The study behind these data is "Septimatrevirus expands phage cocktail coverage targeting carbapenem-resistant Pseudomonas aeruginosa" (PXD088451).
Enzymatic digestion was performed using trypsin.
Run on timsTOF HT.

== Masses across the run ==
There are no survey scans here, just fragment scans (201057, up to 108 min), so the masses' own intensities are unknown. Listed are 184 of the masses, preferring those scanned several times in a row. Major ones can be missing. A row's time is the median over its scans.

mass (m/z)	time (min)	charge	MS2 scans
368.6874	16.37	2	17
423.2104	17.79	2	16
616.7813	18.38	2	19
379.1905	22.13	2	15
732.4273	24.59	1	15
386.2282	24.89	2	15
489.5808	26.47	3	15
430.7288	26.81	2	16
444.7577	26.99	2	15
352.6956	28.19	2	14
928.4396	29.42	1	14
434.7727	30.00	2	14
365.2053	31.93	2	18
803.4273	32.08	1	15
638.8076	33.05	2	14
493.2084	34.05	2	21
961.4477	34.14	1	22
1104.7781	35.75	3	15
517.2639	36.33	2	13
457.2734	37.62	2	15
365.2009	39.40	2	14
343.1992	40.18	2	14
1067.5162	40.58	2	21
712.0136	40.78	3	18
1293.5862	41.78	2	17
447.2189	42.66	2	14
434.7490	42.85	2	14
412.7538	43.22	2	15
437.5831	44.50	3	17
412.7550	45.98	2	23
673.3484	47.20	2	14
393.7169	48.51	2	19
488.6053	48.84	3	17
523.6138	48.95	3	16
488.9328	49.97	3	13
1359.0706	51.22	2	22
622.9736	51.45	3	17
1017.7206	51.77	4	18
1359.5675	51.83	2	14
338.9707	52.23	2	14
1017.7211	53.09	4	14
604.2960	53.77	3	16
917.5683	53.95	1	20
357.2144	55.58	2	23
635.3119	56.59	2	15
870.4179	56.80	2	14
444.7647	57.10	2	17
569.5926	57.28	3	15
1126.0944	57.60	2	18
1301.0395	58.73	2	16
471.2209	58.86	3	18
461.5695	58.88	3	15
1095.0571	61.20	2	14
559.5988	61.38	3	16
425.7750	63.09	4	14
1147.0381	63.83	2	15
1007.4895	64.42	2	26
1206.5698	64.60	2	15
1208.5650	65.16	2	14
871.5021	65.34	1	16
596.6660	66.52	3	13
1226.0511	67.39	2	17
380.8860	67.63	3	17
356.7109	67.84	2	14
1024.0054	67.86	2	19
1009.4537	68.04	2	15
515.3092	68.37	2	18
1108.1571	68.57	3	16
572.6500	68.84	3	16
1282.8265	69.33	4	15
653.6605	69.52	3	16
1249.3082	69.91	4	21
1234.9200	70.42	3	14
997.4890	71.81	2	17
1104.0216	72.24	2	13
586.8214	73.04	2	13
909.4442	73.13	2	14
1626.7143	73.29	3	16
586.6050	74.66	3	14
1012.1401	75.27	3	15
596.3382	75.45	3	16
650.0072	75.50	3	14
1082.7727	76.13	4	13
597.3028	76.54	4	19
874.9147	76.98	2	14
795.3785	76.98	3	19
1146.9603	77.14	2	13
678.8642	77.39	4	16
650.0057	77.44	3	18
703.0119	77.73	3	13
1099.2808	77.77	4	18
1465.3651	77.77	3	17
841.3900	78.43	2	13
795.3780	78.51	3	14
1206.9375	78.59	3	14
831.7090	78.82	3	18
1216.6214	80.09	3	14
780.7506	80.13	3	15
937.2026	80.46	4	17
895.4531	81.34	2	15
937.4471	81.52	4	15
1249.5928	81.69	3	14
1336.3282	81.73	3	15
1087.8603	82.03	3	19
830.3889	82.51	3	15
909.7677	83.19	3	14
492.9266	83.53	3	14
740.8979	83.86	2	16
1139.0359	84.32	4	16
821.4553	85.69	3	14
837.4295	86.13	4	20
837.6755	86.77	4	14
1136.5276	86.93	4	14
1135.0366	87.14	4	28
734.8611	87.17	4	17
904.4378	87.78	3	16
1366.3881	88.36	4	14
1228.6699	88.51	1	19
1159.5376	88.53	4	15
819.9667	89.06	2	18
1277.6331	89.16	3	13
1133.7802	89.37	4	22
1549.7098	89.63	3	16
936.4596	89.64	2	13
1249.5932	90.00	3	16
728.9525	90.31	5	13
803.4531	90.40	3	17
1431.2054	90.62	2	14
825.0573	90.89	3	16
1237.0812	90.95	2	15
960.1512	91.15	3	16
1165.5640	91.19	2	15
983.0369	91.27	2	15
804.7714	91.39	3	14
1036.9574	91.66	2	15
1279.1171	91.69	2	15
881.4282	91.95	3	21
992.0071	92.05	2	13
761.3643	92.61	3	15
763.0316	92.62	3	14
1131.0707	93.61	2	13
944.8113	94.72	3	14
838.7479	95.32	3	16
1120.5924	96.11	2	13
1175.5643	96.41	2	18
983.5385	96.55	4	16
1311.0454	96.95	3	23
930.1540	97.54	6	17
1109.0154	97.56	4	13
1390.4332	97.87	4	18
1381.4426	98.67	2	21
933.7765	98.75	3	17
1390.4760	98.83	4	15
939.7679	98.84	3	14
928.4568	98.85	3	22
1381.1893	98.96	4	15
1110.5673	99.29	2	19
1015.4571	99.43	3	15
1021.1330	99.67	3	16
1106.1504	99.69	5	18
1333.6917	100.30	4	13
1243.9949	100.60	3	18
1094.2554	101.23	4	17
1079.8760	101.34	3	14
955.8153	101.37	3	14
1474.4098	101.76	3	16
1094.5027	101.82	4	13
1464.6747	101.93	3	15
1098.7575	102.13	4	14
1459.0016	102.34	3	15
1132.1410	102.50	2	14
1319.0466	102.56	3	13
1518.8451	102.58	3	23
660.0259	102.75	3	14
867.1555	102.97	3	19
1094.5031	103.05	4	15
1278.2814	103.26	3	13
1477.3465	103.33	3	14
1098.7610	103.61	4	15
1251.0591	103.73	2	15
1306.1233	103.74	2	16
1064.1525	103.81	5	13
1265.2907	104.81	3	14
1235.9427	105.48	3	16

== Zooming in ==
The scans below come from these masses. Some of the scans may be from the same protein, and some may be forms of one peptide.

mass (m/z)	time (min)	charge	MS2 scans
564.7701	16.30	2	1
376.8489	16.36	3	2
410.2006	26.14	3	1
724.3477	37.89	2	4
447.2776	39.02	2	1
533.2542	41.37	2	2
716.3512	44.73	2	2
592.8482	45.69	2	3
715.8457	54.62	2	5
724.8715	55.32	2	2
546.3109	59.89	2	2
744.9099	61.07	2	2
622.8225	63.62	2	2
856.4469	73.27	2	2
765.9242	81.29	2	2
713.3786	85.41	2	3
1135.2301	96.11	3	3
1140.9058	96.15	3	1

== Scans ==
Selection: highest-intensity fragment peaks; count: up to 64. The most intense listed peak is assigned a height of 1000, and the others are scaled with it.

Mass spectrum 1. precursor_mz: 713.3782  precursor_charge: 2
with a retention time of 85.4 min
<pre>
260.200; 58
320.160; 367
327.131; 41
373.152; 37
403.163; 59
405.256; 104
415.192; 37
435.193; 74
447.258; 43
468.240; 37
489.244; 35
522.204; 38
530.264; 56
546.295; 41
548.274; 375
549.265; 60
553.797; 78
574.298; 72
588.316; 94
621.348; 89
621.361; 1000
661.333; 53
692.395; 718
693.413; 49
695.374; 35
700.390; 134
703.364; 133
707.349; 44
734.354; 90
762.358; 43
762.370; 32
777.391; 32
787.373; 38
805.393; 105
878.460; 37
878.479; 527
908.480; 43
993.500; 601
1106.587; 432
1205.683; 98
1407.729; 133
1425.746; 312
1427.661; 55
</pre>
Interpreted peaks: 260.200 = y2; 621.361 = y5; 692.395 = y6; 878.479 = y7; 993.500 = y8; 1106.587 = y9; 553.797 = y9(2+); 320.160 = b3; 548.274 = b5; 734.354 = b6; 805.393 = b7; 530.264 = b5-18; 787.373 = b7-18; 777.391 = a7; 1425.746 = precursor; 373.152 = internal DWA
ID: YGVLDWAPTYLK - very strong, 99%

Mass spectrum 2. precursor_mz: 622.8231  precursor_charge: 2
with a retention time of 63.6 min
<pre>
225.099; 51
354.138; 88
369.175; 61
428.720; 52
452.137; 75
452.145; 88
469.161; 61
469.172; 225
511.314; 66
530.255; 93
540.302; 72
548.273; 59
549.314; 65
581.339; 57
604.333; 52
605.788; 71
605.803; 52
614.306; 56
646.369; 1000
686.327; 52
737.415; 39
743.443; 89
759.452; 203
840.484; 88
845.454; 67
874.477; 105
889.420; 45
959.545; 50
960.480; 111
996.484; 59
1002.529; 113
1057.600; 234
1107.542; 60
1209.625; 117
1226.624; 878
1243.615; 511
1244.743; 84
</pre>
Interpreted peaks: 549.314 = y4; 646.369 = y5; 759.452 = y6; 874.477 = y7; 1002.529 = y8; 225.099 = b2-18; 354.138 = b3-17; 469.172 = b4-17; 614.306 = precursor-17(2+)
ID: QNQDLPNFLR - very strong, 99%

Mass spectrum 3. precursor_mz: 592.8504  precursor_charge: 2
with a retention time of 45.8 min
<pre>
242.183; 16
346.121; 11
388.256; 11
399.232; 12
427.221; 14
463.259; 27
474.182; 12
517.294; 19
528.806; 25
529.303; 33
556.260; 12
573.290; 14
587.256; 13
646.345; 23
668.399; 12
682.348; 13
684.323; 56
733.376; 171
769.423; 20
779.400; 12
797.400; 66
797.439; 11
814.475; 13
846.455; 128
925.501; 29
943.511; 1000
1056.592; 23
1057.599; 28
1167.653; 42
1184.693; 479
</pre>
Interpreted peaks: 388.256 = y3; 517.294 = y4; 646.345 = y5; 733.376 = y6; 846.455 = y7; 943.511 = y8; 1056.592 = y9; 528.806 = y9(2+); 242.183 = b2; 668.399 = b6; 797.439 = b7; 925.501 = b8; 463.259 = b8(2+); 1184.693 = precursor; 427.221 = internal PLSE; 474.182 = internal SEEQ; 556.260 = internal PLSEE; 684.323 = internal PLSEEQ; 1057.599 = y9 iso1
ID: KLPLSEEQLK - very strong, 99%

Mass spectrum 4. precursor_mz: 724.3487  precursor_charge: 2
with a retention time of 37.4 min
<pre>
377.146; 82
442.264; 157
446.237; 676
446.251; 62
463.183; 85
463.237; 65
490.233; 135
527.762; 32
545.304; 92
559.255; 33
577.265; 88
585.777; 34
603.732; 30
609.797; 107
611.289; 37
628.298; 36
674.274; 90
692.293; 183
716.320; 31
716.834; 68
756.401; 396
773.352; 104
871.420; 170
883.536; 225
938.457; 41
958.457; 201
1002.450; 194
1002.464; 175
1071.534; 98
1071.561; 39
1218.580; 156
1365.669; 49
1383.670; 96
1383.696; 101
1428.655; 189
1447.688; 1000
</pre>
Interpreted peaks: 446.237 = y4; 545.304 = y5; 756.401 = y7; 871.420 = y8; 958.457 = y9; 1071.534 = y10; 1218.580 = y11; 609.797 = y11(2+); 377.146 = b3; 490.233 = b4; 577.265 = b5; 692.293 = b6; 1002.450 = b9; 527.762 = y10-17(2+); 559.255 = b5-18; 628.298 = b6-64; 674.274 = b6-18; 938.457 = b9-64; 1447.688 = precursor; 463.183 = internal M[Oxidation]LSD
ID: TQM[Oxidation]LSDPNVPSSR - very strong, 99%

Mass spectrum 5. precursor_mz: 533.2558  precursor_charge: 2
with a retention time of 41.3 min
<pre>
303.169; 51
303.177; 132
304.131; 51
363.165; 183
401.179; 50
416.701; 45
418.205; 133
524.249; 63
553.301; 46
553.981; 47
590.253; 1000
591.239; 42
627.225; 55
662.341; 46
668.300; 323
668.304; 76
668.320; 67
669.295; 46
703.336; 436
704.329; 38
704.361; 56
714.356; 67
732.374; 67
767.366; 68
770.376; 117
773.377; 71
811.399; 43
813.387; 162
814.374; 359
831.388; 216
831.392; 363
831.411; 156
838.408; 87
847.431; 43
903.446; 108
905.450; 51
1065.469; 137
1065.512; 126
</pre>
Interpreted peaks: 303.177 = y2; 418.205 = y3; 590.253 = y5; 703.336 = y6; 831.392 = y7; 363.165 = b3; 401.179 = y3-17; 813.387 = y7-18; 814.374 = y7-17; 524.249 = precursor-18(2+)
ID: SFQLGDDQR - very strong, 99%

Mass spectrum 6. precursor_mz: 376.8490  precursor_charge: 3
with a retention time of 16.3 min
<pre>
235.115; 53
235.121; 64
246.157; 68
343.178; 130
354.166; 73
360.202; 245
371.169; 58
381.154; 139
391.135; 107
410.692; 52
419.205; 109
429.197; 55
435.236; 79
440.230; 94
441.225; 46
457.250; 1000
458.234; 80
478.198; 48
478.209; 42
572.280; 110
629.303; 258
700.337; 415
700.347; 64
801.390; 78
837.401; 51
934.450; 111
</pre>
Interpreted peaks: 246.157 = y2; 360.202 = y3; 457.250 = y4; 572.280 = y5; 629.303 = y6; 700.337 = y7; 837.401 = y8; 419.205 = y8(2+); 934.450 = y9; 429.197 = b4; 343.178 = y3-17; 440.230 = y4-17; 410.692 = y8-17(2+); 371.169 = precursor-17(3+); 235.121 = internal HP; 381.154 = internal HAGD; 478.209 = internal PHAGD
ID: GHPHAGDPNAR - very strong, 99%

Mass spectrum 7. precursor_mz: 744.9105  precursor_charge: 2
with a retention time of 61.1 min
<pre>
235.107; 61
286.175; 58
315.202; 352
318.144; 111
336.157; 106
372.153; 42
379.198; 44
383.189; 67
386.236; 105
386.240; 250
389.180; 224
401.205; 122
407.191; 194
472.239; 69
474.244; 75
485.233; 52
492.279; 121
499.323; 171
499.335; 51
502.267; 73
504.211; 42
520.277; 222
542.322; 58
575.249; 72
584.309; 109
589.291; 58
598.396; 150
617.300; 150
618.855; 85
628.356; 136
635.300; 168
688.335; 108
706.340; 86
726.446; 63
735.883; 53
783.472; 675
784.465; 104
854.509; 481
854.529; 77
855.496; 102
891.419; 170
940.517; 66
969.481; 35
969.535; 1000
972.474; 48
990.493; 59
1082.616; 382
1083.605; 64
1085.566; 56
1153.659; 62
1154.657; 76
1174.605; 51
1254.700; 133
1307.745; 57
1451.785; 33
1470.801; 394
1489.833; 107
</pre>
Interpreted peaks: 315.202 = y3; 386.240 = y4; 499.323 = y5; 598.396 = y6; 726.446 = y7; 783.472 = y8; 854.509 = y9; 969.535 = y10; 1082.616 = y11; 1153.659 = y12; 1254.700 = y13; 235.107 = b2; 336.157 = b3; 407.191 = b4; 520.277 = b5; 635.300 = b6; 706.340 = b7; 891.419 = b9; 990.493 = b10; 1174.605 = b12; 618.855 = y13-18(2+); 1307.745 = y14-18; 318.144 = b3-18; 389.180 = b4-18; 502.267 = b5-18; 617.300 = b6-18; 688.335 = b7-18; 972.474 = b10-18; 1085.566 = b11-18; 379.198 = a4; 492.279 = a5; 286.175 = internal TAL; 372.153 = internal DAGQ; 401.205 = internal TALD; 1154.657 = y12 iso1
ID: YATALDAGQVLAPAK - very strong, 99%

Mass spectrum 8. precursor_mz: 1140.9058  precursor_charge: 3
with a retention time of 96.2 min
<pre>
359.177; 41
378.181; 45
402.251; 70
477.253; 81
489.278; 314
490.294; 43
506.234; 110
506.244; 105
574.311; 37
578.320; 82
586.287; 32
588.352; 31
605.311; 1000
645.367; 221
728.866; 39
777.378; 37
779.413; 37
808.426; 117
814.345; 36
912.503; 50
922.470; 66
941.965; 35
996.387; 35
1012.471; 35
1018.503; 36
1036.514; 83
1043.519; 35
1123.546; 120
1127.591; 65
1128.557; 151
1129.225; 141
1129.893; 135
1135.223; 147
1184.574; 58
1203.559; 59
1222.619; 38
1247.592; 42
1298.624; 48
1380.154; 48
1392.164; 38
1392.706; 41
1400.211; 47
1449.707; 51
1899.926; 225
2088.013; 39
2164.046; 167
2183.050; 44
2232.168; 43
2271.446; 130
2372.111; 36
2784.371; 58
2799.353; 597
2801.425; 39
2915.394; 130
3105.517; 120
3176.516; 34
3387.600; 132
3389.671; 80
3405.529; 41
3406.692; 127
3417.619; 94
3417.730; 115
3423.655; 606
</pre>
Interpreted peaks: 402.251 = y3; 489.278 = y4; 588.352 = y5; 645.367 = y6; 808.426 = y7; 922.470 = y8; 1036.514 = y9; 1123.546 = y10; 1222.619 = y11; 728.866 = y13(2+); 1899.926 = y17; 359.177 = b3; 506.244 = b4; 605.311 = b5; 1018.503 = y9-18; 941.965 = y17-17(2+)
ID: VQMFVP[Oxidation]PLSQDYVSLNESFVSNNYGVSINR as its M+1 isotope - weak, 45%; else VQMFVPP[Oxidation]LSQDYVSLNESFVSNNYGVSINR as its M+1 isotope - weak, 45%; else none of these - very weak, 10%
The fragments leave the site open.

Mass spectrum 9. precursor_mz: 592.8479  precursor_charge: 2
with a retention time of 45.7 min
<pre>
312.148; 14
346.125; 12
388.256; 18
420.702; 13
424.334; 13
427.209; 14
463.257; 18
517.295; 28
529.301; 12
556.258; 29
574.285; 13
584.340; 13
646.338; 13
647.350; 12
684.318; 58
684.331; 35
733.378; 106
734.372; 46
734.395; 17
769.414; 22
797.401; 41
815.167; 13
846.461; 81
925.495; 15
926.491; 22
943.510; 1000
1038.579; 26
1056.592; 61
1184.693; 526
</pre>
Same precursor as scan 3 and at about the same time. The peaks in common include scan 3's b8(2+), y3, y4, y5, y6, y7, y8 and y9.
Interpreted peaks: 388.256 = y3; 517.295 = y4; 646.338 = y5; 733.378 = y6; 846.461 = y7; 943.510 = y8; 1056.592 = y9; 925.495 = b8; 463.257 = b8(2+); 1038.579 = b9; 926.491 = y8-17; 584.340 = precursor-17(2+); 1184.693 = precursor; 346.125 = internal SEE; 556.258 = internal PLSEE; 684.318 = internal PLSEEQ
ID: KLPLSEEQLK - very strong, 99%

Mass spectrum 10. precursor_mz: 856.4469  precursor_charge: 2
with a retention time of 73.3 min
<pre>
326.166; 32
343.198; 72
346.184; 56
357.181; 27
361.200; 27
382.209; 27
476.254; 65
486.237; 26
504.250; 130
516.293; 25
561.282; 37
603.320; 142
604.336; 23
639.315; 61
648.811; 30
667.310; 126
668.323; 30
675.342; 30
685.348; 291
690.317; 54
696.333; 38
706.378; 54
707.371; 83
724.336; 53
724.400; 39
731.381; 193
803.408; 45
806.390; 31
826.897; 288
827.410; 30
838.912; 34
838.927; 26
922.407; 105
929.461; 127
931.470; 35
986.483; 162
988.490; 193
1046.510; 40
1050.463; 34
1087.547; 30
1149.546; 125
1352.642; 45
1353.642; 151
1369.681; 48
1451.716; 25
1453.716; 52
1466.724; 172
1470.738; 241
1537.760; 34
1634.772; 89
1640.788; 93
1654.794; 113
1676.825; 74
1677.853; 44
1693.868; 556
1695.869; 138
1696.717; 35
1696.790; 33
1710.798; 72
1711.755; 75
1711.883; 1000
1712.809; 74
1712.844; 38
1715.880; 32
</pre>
Interpreted peaks: 361.200 = y2; 561.282 = y4; 690.317 = y5; 803.408 = y6; 931.470 = y7; 988.490 = y8; 1087.547 = y9; 1369.681 = y12; 685.348 = y12(2+); 1470.738 = y13; 343.198 = b3; 724.400 = b7; 1537.760 = b14; 486.237 = y8-17(2+); 1352.642 = y12-17; 1453.716 = y13-17; 326.166 = b3-17; 706.378 = b7-18; 707.371 = b7-17; 1711.883 = precursor; 382.209 = internal PANV
ID: QITPANVGQLEEAWR - very strong, 99%

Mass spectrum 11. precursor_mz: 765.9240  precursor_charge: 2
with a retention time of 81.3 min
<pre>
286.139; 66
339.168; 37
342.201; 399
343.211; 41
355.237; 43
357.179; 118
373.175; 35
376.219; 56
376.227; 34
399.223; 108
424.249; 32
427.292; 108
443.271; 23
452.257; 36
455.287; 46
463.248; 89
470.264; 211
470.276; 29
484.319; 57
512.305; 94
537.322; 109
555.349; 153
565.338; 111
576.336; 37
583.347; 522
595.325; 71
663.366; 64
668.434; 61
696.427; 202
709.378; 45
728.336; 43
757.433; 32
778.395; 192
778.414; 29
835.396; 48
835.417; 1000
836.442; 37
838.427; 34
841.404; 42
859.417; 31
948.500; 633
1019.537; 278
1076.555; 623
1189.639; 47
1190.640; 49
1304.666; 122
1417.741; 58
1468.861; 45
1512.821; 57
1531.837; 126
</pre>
Interpreted peaks: 663.366 = y5; 778.395 = y6; 835.417 = y7; 948.500 = y8; 1019.537 = y9; 286.139 = b3; 399.223 = b4; 512.305 = b5; 583.347 = b6; 696.427 = b7; 565.338 = b6-18; 555.349 = a6; 668.434 = a7; 342.201 = internal DII; 357.179 = internal ALGD
ID: VADIIALGDRFGQR - very strong, 99%

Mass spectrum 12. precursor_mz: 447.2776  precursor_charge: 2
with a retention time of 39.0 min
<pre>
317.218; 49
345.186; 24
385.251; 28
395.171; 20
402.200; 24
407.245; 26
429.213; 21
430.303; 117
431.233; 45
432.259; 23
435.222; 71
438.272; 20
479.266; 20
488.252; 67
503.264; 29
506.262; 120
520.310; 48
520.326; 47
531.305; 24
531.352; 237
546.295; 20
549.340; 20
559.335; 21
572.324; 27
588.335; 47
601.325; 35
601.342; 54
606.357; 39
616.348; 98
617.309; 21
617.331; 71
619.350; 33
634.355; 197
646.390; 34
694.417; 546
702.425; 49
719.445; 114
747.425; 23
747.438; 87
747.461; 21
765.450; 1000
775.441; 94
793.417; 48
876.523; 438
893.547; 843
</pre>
Interpreted peaks: 317.218 = y3; 430.303 = y4; 531.352 = y5; 694.417 = y6; 765.450 = y7; 634.355 = b6; 747.438 = b7; 616.348 = b6-18; 617.331 = b6-17; 606.357 = a6; 719.445 = a7; 438.272 = precursor-18(2+); 893.547 = precursor; 435.222 = internal YTLG
ID: KAYTLGIK - very strong, 99%

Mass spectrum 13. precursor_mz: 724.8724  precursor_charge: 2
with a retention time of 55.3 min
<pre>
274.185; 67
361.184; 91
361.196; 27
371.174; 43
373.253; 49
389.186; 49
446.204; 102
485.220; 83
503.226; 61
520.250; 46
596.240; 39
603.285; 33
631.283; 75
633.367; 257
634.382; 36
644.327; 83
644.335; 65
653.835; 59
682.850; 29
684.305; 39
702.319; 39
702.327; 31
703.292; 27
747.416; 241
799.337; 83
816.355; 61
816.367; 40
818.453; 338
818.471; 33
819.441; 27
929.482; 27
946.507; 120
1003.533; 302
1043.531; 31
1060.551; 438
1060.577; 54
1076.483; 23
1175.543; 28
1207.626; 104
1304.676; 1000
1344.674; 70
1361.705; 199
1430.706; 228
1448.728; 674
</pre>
Interpreted peaks: 274.185 = y2; 373.253 = y3; 633.367 = y5; 747.416 = y6; 818.453 = y7; 946.507 = y8; 1003.533 = y9; 1060.551 = y10; 1207.626 = y11; 1304.676 = y12; 1361.705 = y13; 389.186 = b4; 446.204 = b5; 503.226 = b6; 631.283 = b7; 702.319 = b8; 816.367 = b9; 1076.483 = b11; 1175.543 = b12; 929.482 = y8-17; 1043.531 = y10-17; 644.327 = y12-17(2+); 1344.674 = y13-17; 371.174 = b4-18; 485.220 = b6-18; 684.305 = b8-18; 799.337 = b9-17; 603.285 = a7; 1448.728 = precursor
ID: SGPFGGQANPYVVR - very strong, 99%

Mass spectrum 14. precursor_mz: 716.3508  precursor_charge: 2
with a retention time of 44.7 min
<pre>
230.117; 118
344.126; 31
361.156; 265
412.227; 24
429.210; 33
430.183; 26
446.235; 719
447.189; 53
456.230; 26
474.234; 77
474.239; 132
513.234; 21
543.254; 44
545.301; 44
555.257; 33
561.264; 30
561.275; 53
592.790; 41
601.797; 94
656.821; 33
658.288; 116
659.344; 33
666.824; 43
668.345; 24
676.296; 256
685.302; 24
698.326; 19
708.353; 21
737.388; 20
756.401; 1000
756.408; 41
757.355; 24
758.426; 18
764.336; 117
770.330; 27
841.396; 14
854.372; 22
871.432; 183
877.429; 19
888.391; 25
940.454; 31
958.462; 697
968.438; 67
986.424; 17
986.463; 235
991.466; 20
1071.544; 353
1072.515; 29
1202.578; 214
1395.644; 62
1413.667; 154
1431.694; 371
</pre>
Against scan 4, this peptide measures about 16.00 Da lighter. Shared peaks include that scan's y4, y5, y7, y8, y9 and y10. Shifted by that mass: scan 4's b3 to 361.156, b4 to 474.239, b5 to 561.275, b6 to 676.296, b9 to 986.463.
Interpreted peaks: 446.235 = y4; 545.301 = y5; 659.344 = y6; 756.401 = y7; 871.432 = y8; 958.462 = y9; 1071.544 = y10; 1202.578 = y11; 601.797 = y11(2+); 230.117 = b2; 361.156 = b3; 474.239 = b4; 561.275 = b5; 676.296 = b6; 986.463 = b9; 429.210 = y4-17; 940.454 = y9-18; 592.790 = y11-18(2+); 656.821 = y12-18(2+); 344.126 = b3-17; 456.230 = b4-18; 543.254 = b5-18; 658.288 = b6-18; 968.438 = b9-18; 1431.694 = precursor; 447.189 = internal MLSD
ID: TQMLSDPNVPSSR - very strong, 99%

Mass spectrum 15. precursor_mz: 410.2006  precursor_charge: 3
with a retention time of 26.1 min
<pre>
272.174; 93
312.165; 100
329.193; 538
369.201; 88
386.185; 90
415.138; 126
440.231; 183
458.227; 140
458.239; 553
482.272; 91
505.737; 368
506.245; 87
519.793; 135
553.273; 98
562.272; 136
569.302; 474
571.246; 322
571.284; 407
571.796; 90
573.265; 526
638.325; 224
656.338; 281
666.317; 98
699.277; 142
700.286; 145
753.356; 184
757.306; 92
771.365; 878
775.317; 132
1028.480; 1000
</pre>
Interpreted peaks: 272.174 = y2; 329.193 = y3; 458.239 = y4; 573.265 = y5; 775.317 = y7; 1028.480 = y9; 571.284 = y10(2+); 569.302 = b5; 656.338 = b6; 771.365 = b7; 386.185 = b7(2+); 312.165 = y3-17; 440.231 = y4-18; 757.306 = y7-18; 505.737 = y9-18(2+); 562.272 = y10-18(2+); 638.325 = b6-18; 753.356 = b7-18; 482.272 = internal LRPD
ID: SLRPDSDEGPR - very strong, 99%

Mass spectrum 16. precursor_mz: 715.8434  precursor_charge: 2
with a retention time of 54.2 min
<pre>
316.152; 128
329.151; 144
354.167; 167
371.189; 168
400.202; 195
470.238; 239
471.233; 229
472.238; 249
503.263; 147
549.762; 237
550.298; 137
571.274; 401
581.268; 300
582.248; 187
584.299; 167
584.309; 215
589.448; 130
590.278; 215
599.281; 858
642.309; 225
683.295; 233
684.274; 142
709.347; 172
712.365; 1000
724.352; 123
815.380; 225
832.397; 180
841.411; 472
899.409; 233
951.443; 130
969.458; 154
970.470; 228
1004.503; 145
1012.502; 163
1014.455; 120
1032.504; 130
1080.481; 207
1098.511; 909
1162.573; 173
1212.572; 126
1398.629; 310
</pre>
Interpreted peaks: 590.278 = y5; 832.397 = y7; 1032.504 = y9; 470.238 = b5; 599.281 = b6; 712.365 = b7; 841.411 = b8; 969.458 = b9; 1098.511 = b10; 316.152 = y3-17; 815.380 = y7-17; 581.268 = b6-18; 582.248 = b6-17; 951.443 = b9-18; 1080.481 = b10-18
ID: AQAQAEIEQELNS - very strong, 99%

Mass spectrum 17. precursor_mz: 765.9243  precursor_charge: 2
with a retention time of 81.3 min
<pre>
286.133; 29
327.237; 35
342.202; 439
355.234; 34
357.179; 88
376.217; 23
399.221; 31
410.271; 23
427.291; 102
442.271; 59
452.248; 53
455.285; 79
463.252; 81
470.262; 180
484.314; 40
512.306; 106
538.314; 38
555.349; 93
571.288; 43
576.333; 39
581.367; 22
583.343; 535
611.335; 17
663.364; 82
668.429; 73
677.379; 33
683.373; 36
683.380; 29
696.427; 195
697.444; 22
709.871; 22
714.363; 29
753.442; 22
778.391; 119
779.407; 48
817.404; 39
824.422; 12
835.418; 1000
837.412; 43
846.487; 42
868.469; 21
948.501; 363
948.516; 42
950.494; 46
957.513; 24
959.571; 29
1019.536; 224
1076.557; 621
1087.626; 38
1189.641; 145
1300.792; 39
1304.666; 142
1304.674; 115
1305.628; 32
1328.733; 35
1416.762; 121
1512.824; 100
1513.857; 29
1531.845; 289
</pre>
Same precursor as scan 11 and at about the same time. The peaks in common include that scan's b5, b6, b7, y5, y6, y7, y8 and y9.
Interpreted peaks: 663.364 = y5; 778.391 = y6; 835.418 = y7; 948.501 = y8; 1019.536 = y9; 399.221 = b4; 512.306 = b5; 583.343 = b6; 696.427 = b7; 753.442 = b8; 868.469 = b9; 817.404 = y7-18; 484.314 = a5; 555.349 = a6; 668.429 = a7; 342.202 = internal DII; 355.234 = internal IALG
ID: VADIIALGDRFGQR - strong, 90%

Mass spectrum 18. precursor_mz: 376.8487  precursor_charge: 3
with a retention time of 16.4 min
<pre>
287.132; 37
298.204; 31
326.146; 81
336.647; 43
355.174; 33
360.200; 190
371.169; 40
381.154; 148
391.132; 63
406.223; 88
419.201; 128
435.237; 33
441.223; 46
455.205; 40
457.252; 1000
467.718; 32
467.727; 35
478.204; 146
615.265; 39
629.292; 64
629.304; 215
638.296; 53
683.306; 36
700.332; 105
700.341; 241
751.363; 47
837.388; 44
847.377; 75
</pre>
Same precursor as scan 6 and at about the same time. Shared peaks include scan 6's y3, y4, y6, y7, y8 and y8(2+).
Interpreted peaks: 360.200 = y3; 457.252 = y4; 629.304 = y6; 700.341 = y7; 837.388 = y8; 419.201 = y8(2+); 467.727 = y9(2+); 336.647 = b7(2+); 683.306 = y7-17; 371.169 = precursor-17(3+); 381.154 = internal HAGD; 478.204 = internal PHAGD
ID: GHPHAGDPNAR - very strong, 99%

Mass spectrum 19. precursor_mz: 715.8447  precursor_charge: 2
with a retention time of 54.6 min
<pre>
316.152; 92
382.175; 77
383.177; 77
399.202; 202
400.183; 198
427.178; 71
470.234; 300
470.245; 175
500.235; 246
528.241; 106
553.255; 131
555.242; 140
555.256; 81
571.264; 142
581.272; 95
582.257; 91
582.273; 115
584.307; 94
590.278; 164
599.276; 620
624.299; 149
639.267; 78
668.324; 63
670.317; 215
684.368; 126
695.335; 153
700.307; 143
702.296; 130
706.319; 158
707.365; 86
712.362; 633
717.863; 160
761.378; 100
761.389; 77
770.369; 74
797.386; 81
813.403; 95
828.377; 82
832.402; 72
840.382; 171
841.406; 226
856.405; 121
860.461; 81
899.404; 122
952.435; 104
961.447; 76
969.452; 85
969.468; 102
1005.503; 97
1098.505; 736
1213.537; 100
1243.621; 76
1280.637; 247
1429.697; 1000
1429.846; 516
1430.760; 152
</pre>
The same precursor as scan 16 and at about the same time. Recurring here: that scan's b5, b6, b7, b8, b9, b10, y5 and y7.
Interpreted peaks: 590.278 = y5; 832.402 = y7; 961.447 = y8; 399.202 = b4; 470.234 = b5; 599.276 = b6; 712.362 = b7; 841.406 = b8; 969.468 = b9; 1098.505 = b10; 316.152 = y3-17; 702.296 = y6-17; 382.175 = b4-17; 581.272 = b6-18; 582.257 = b6-17; 695.335 = b7-17; 952.435 = b9-17; 684.368 = a7; 400.183 = internal AQAE; 500.235 = internal EIEQ
ID: AQAQAEIEQELNS - very strong, 99%

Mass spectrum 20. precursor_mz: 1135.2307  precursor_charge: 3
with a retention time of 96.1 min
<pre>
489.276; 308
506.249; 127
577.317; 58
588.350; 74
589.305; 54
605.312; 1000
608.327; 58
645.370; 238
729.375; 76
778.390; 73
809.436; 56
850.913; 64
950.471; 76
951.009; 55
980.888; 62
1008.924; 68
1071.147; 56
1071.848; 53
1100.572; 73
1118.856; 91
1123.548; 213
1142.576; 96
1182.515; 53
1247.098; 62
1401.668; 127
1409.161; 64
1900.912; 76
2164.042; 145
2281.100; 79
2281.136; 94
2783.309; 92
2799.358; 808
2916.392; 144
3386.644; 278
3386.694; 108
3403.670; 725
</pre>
Interpreted peaks: 489.276 = y4; 588.350 = y5; 645.370 = y6; 1123.548 = y10; 950.471 = y17(2+); 2799.358 = y25; 506.249 = b4; 605.312 = b5; 2281.136 = b20; 2164.042 = b19-18; 577.317 = a5; 3403.670 = precursor
ID: VQMFVPPLSQDYVSLNESFVSNNYGVSINR - weak, 60%; else none of these - weak, 40%

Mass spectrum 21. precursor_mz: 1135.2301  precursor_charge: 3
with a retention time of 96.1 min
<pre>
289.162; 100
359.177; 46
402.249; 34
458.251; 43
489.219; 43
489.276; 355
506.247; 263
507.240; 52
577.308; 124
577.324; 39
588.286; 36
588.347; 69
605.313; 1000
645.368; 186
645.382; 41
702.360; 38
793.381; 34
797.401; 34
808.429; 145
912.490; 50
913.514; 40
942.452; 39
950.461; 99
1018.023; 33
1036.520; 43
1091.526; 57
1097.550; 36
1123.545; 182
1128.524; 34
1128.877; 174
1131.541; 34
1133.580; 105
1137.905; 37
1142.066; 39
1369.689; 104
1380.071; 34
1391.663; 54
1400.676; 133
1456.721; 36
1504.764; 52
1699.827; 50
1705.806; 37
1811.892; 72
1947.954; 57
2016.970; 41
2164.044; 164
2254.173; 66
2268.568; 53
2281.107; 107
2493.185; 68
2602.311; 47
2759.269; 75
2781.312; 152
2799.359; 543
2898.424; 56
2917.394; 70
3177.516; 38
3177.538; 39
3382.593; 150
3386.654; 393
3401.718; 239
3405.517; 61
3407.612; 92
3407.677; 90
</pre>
Interpreted peaks: 289.162 = y2; 402.249 = y3; 489.276 = y4; 588.347 = y5; 645.368 = y6; 808.429 = y7; 1036.520 = y9; 1123.545 = y10; 1369.689 = y12; 1456.721 = y13; 793.381 = y14(2+); 1699.827 = y15; 950.461 = y17(2+); 2799.359 = y25; 2898.424 = y26; 359.177 = b3; 506.247 = b4; 605.313 = b5; 702.360 = b6; 912.490 = b8; 1504.764 = b13; 1947.954 = b17; 2281.107 = b20; 2759.269 = b24; 2781.312 = y25-18; 1391.663 = y25-17(2+); 489.219 = b4-17; 588.286 = b5-17; 2016.970 = b18-18; 2164.044 = b19-18
ID: VQMFVPPLSQDYVSLNESFVSNNYGVSINR - very strong, 99%

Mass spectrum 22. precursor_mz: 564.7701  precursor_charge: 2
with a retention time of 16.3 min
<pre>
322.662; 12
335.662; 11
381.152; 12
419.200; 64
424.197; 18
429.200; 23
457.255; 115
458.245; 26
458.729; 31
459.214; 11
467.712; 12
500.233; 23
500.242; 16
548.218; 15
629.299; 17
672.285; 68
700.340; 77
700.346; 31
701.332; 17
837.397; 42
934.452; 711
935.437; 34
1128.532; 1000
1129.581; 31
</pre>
Same neutral mass as scan 6, in a different charge state and at about the same time. The peaks in common include scan 6's b4, y4, y6, y7, y8, y8(2+) and y9.
Interpreted peaks: 457.255 = y4; 629.299 = y6; 700.340 = y7; 837.397 = y8; 419.200 = y8(2+); 934.452 = y9; 429.200 = b4; 500.233 = b5; 672.285 = b7; 458.729 = y9-18(2+); 459.214 = y9-17(2+); 1128.532 = precursor; 381.152 = internal HAGD
ID: GHPHAGDPNAR - very strong, 99%

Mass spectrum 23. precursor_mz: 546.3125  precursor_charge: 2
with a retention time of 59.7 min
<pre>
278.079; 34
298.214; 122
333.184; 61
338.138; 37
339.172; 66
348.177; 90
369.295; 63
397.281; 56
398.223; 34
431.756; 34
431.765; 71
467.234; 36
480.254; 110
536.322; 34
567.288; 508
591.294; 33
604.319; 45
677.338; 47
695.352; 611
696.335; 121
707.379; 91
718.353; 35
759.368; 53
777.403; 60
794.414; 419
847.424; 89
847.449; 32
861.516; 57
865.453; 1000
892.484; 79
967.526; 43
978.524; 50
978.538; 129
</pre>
Interpreted peaks: 333.184 = y3; 480.254 = y4; 567.288 = y5; 695.352 = y6; 348.177 = y6(2+); 794.414 = y7; 865.453 = y8; 978.538 = y9; 298.214 = b3; 397.281 = b4; 677.338 = y6-18; 339.172 = y6-18(2+); 847.449 = y8-18
ID: LLAVQSFTGR - very strong, 99%

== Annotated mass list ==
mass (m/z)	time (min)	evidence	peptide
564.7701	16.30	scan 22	GHPHAGDPNAR
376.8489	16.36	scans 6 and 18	GHPHAGDPNAR
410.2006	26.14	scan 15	SLRPDSDEGPR
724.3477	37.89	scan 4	TQM[Oxidation]LSDPNVPSSR
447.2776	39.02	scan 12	KAYTLGIK
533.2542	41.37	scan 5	SFQLGDDQR
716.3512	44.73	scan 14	TQMLSDPNVPSSR
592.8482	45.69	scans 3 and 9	KLPLSEEQLK
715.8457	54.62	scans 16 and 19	AQAQAEIEQELNS
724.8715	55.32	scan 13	SGPFGGQANPYVVR
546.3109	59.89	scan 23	LLAVQSFTGR
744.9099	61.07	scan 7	YATALDAGQVLAPAK
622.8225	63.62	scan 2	QNQDLPNFLR
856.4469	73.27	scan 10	QITPANVGQLEEAWR
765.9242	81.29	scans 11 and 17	VADIIALGDRFGQR
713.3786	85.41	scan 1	YGVLDWAPTYLK
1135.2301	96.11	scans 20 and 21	VQMFVPPLSQDYVSLNESFVSNNYGVSINR
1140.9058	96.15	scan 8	VQMFVP[Oxidation]PLSQDYVSLNESFVSNNYGVSINR as its M+1 isotope (site uncertain)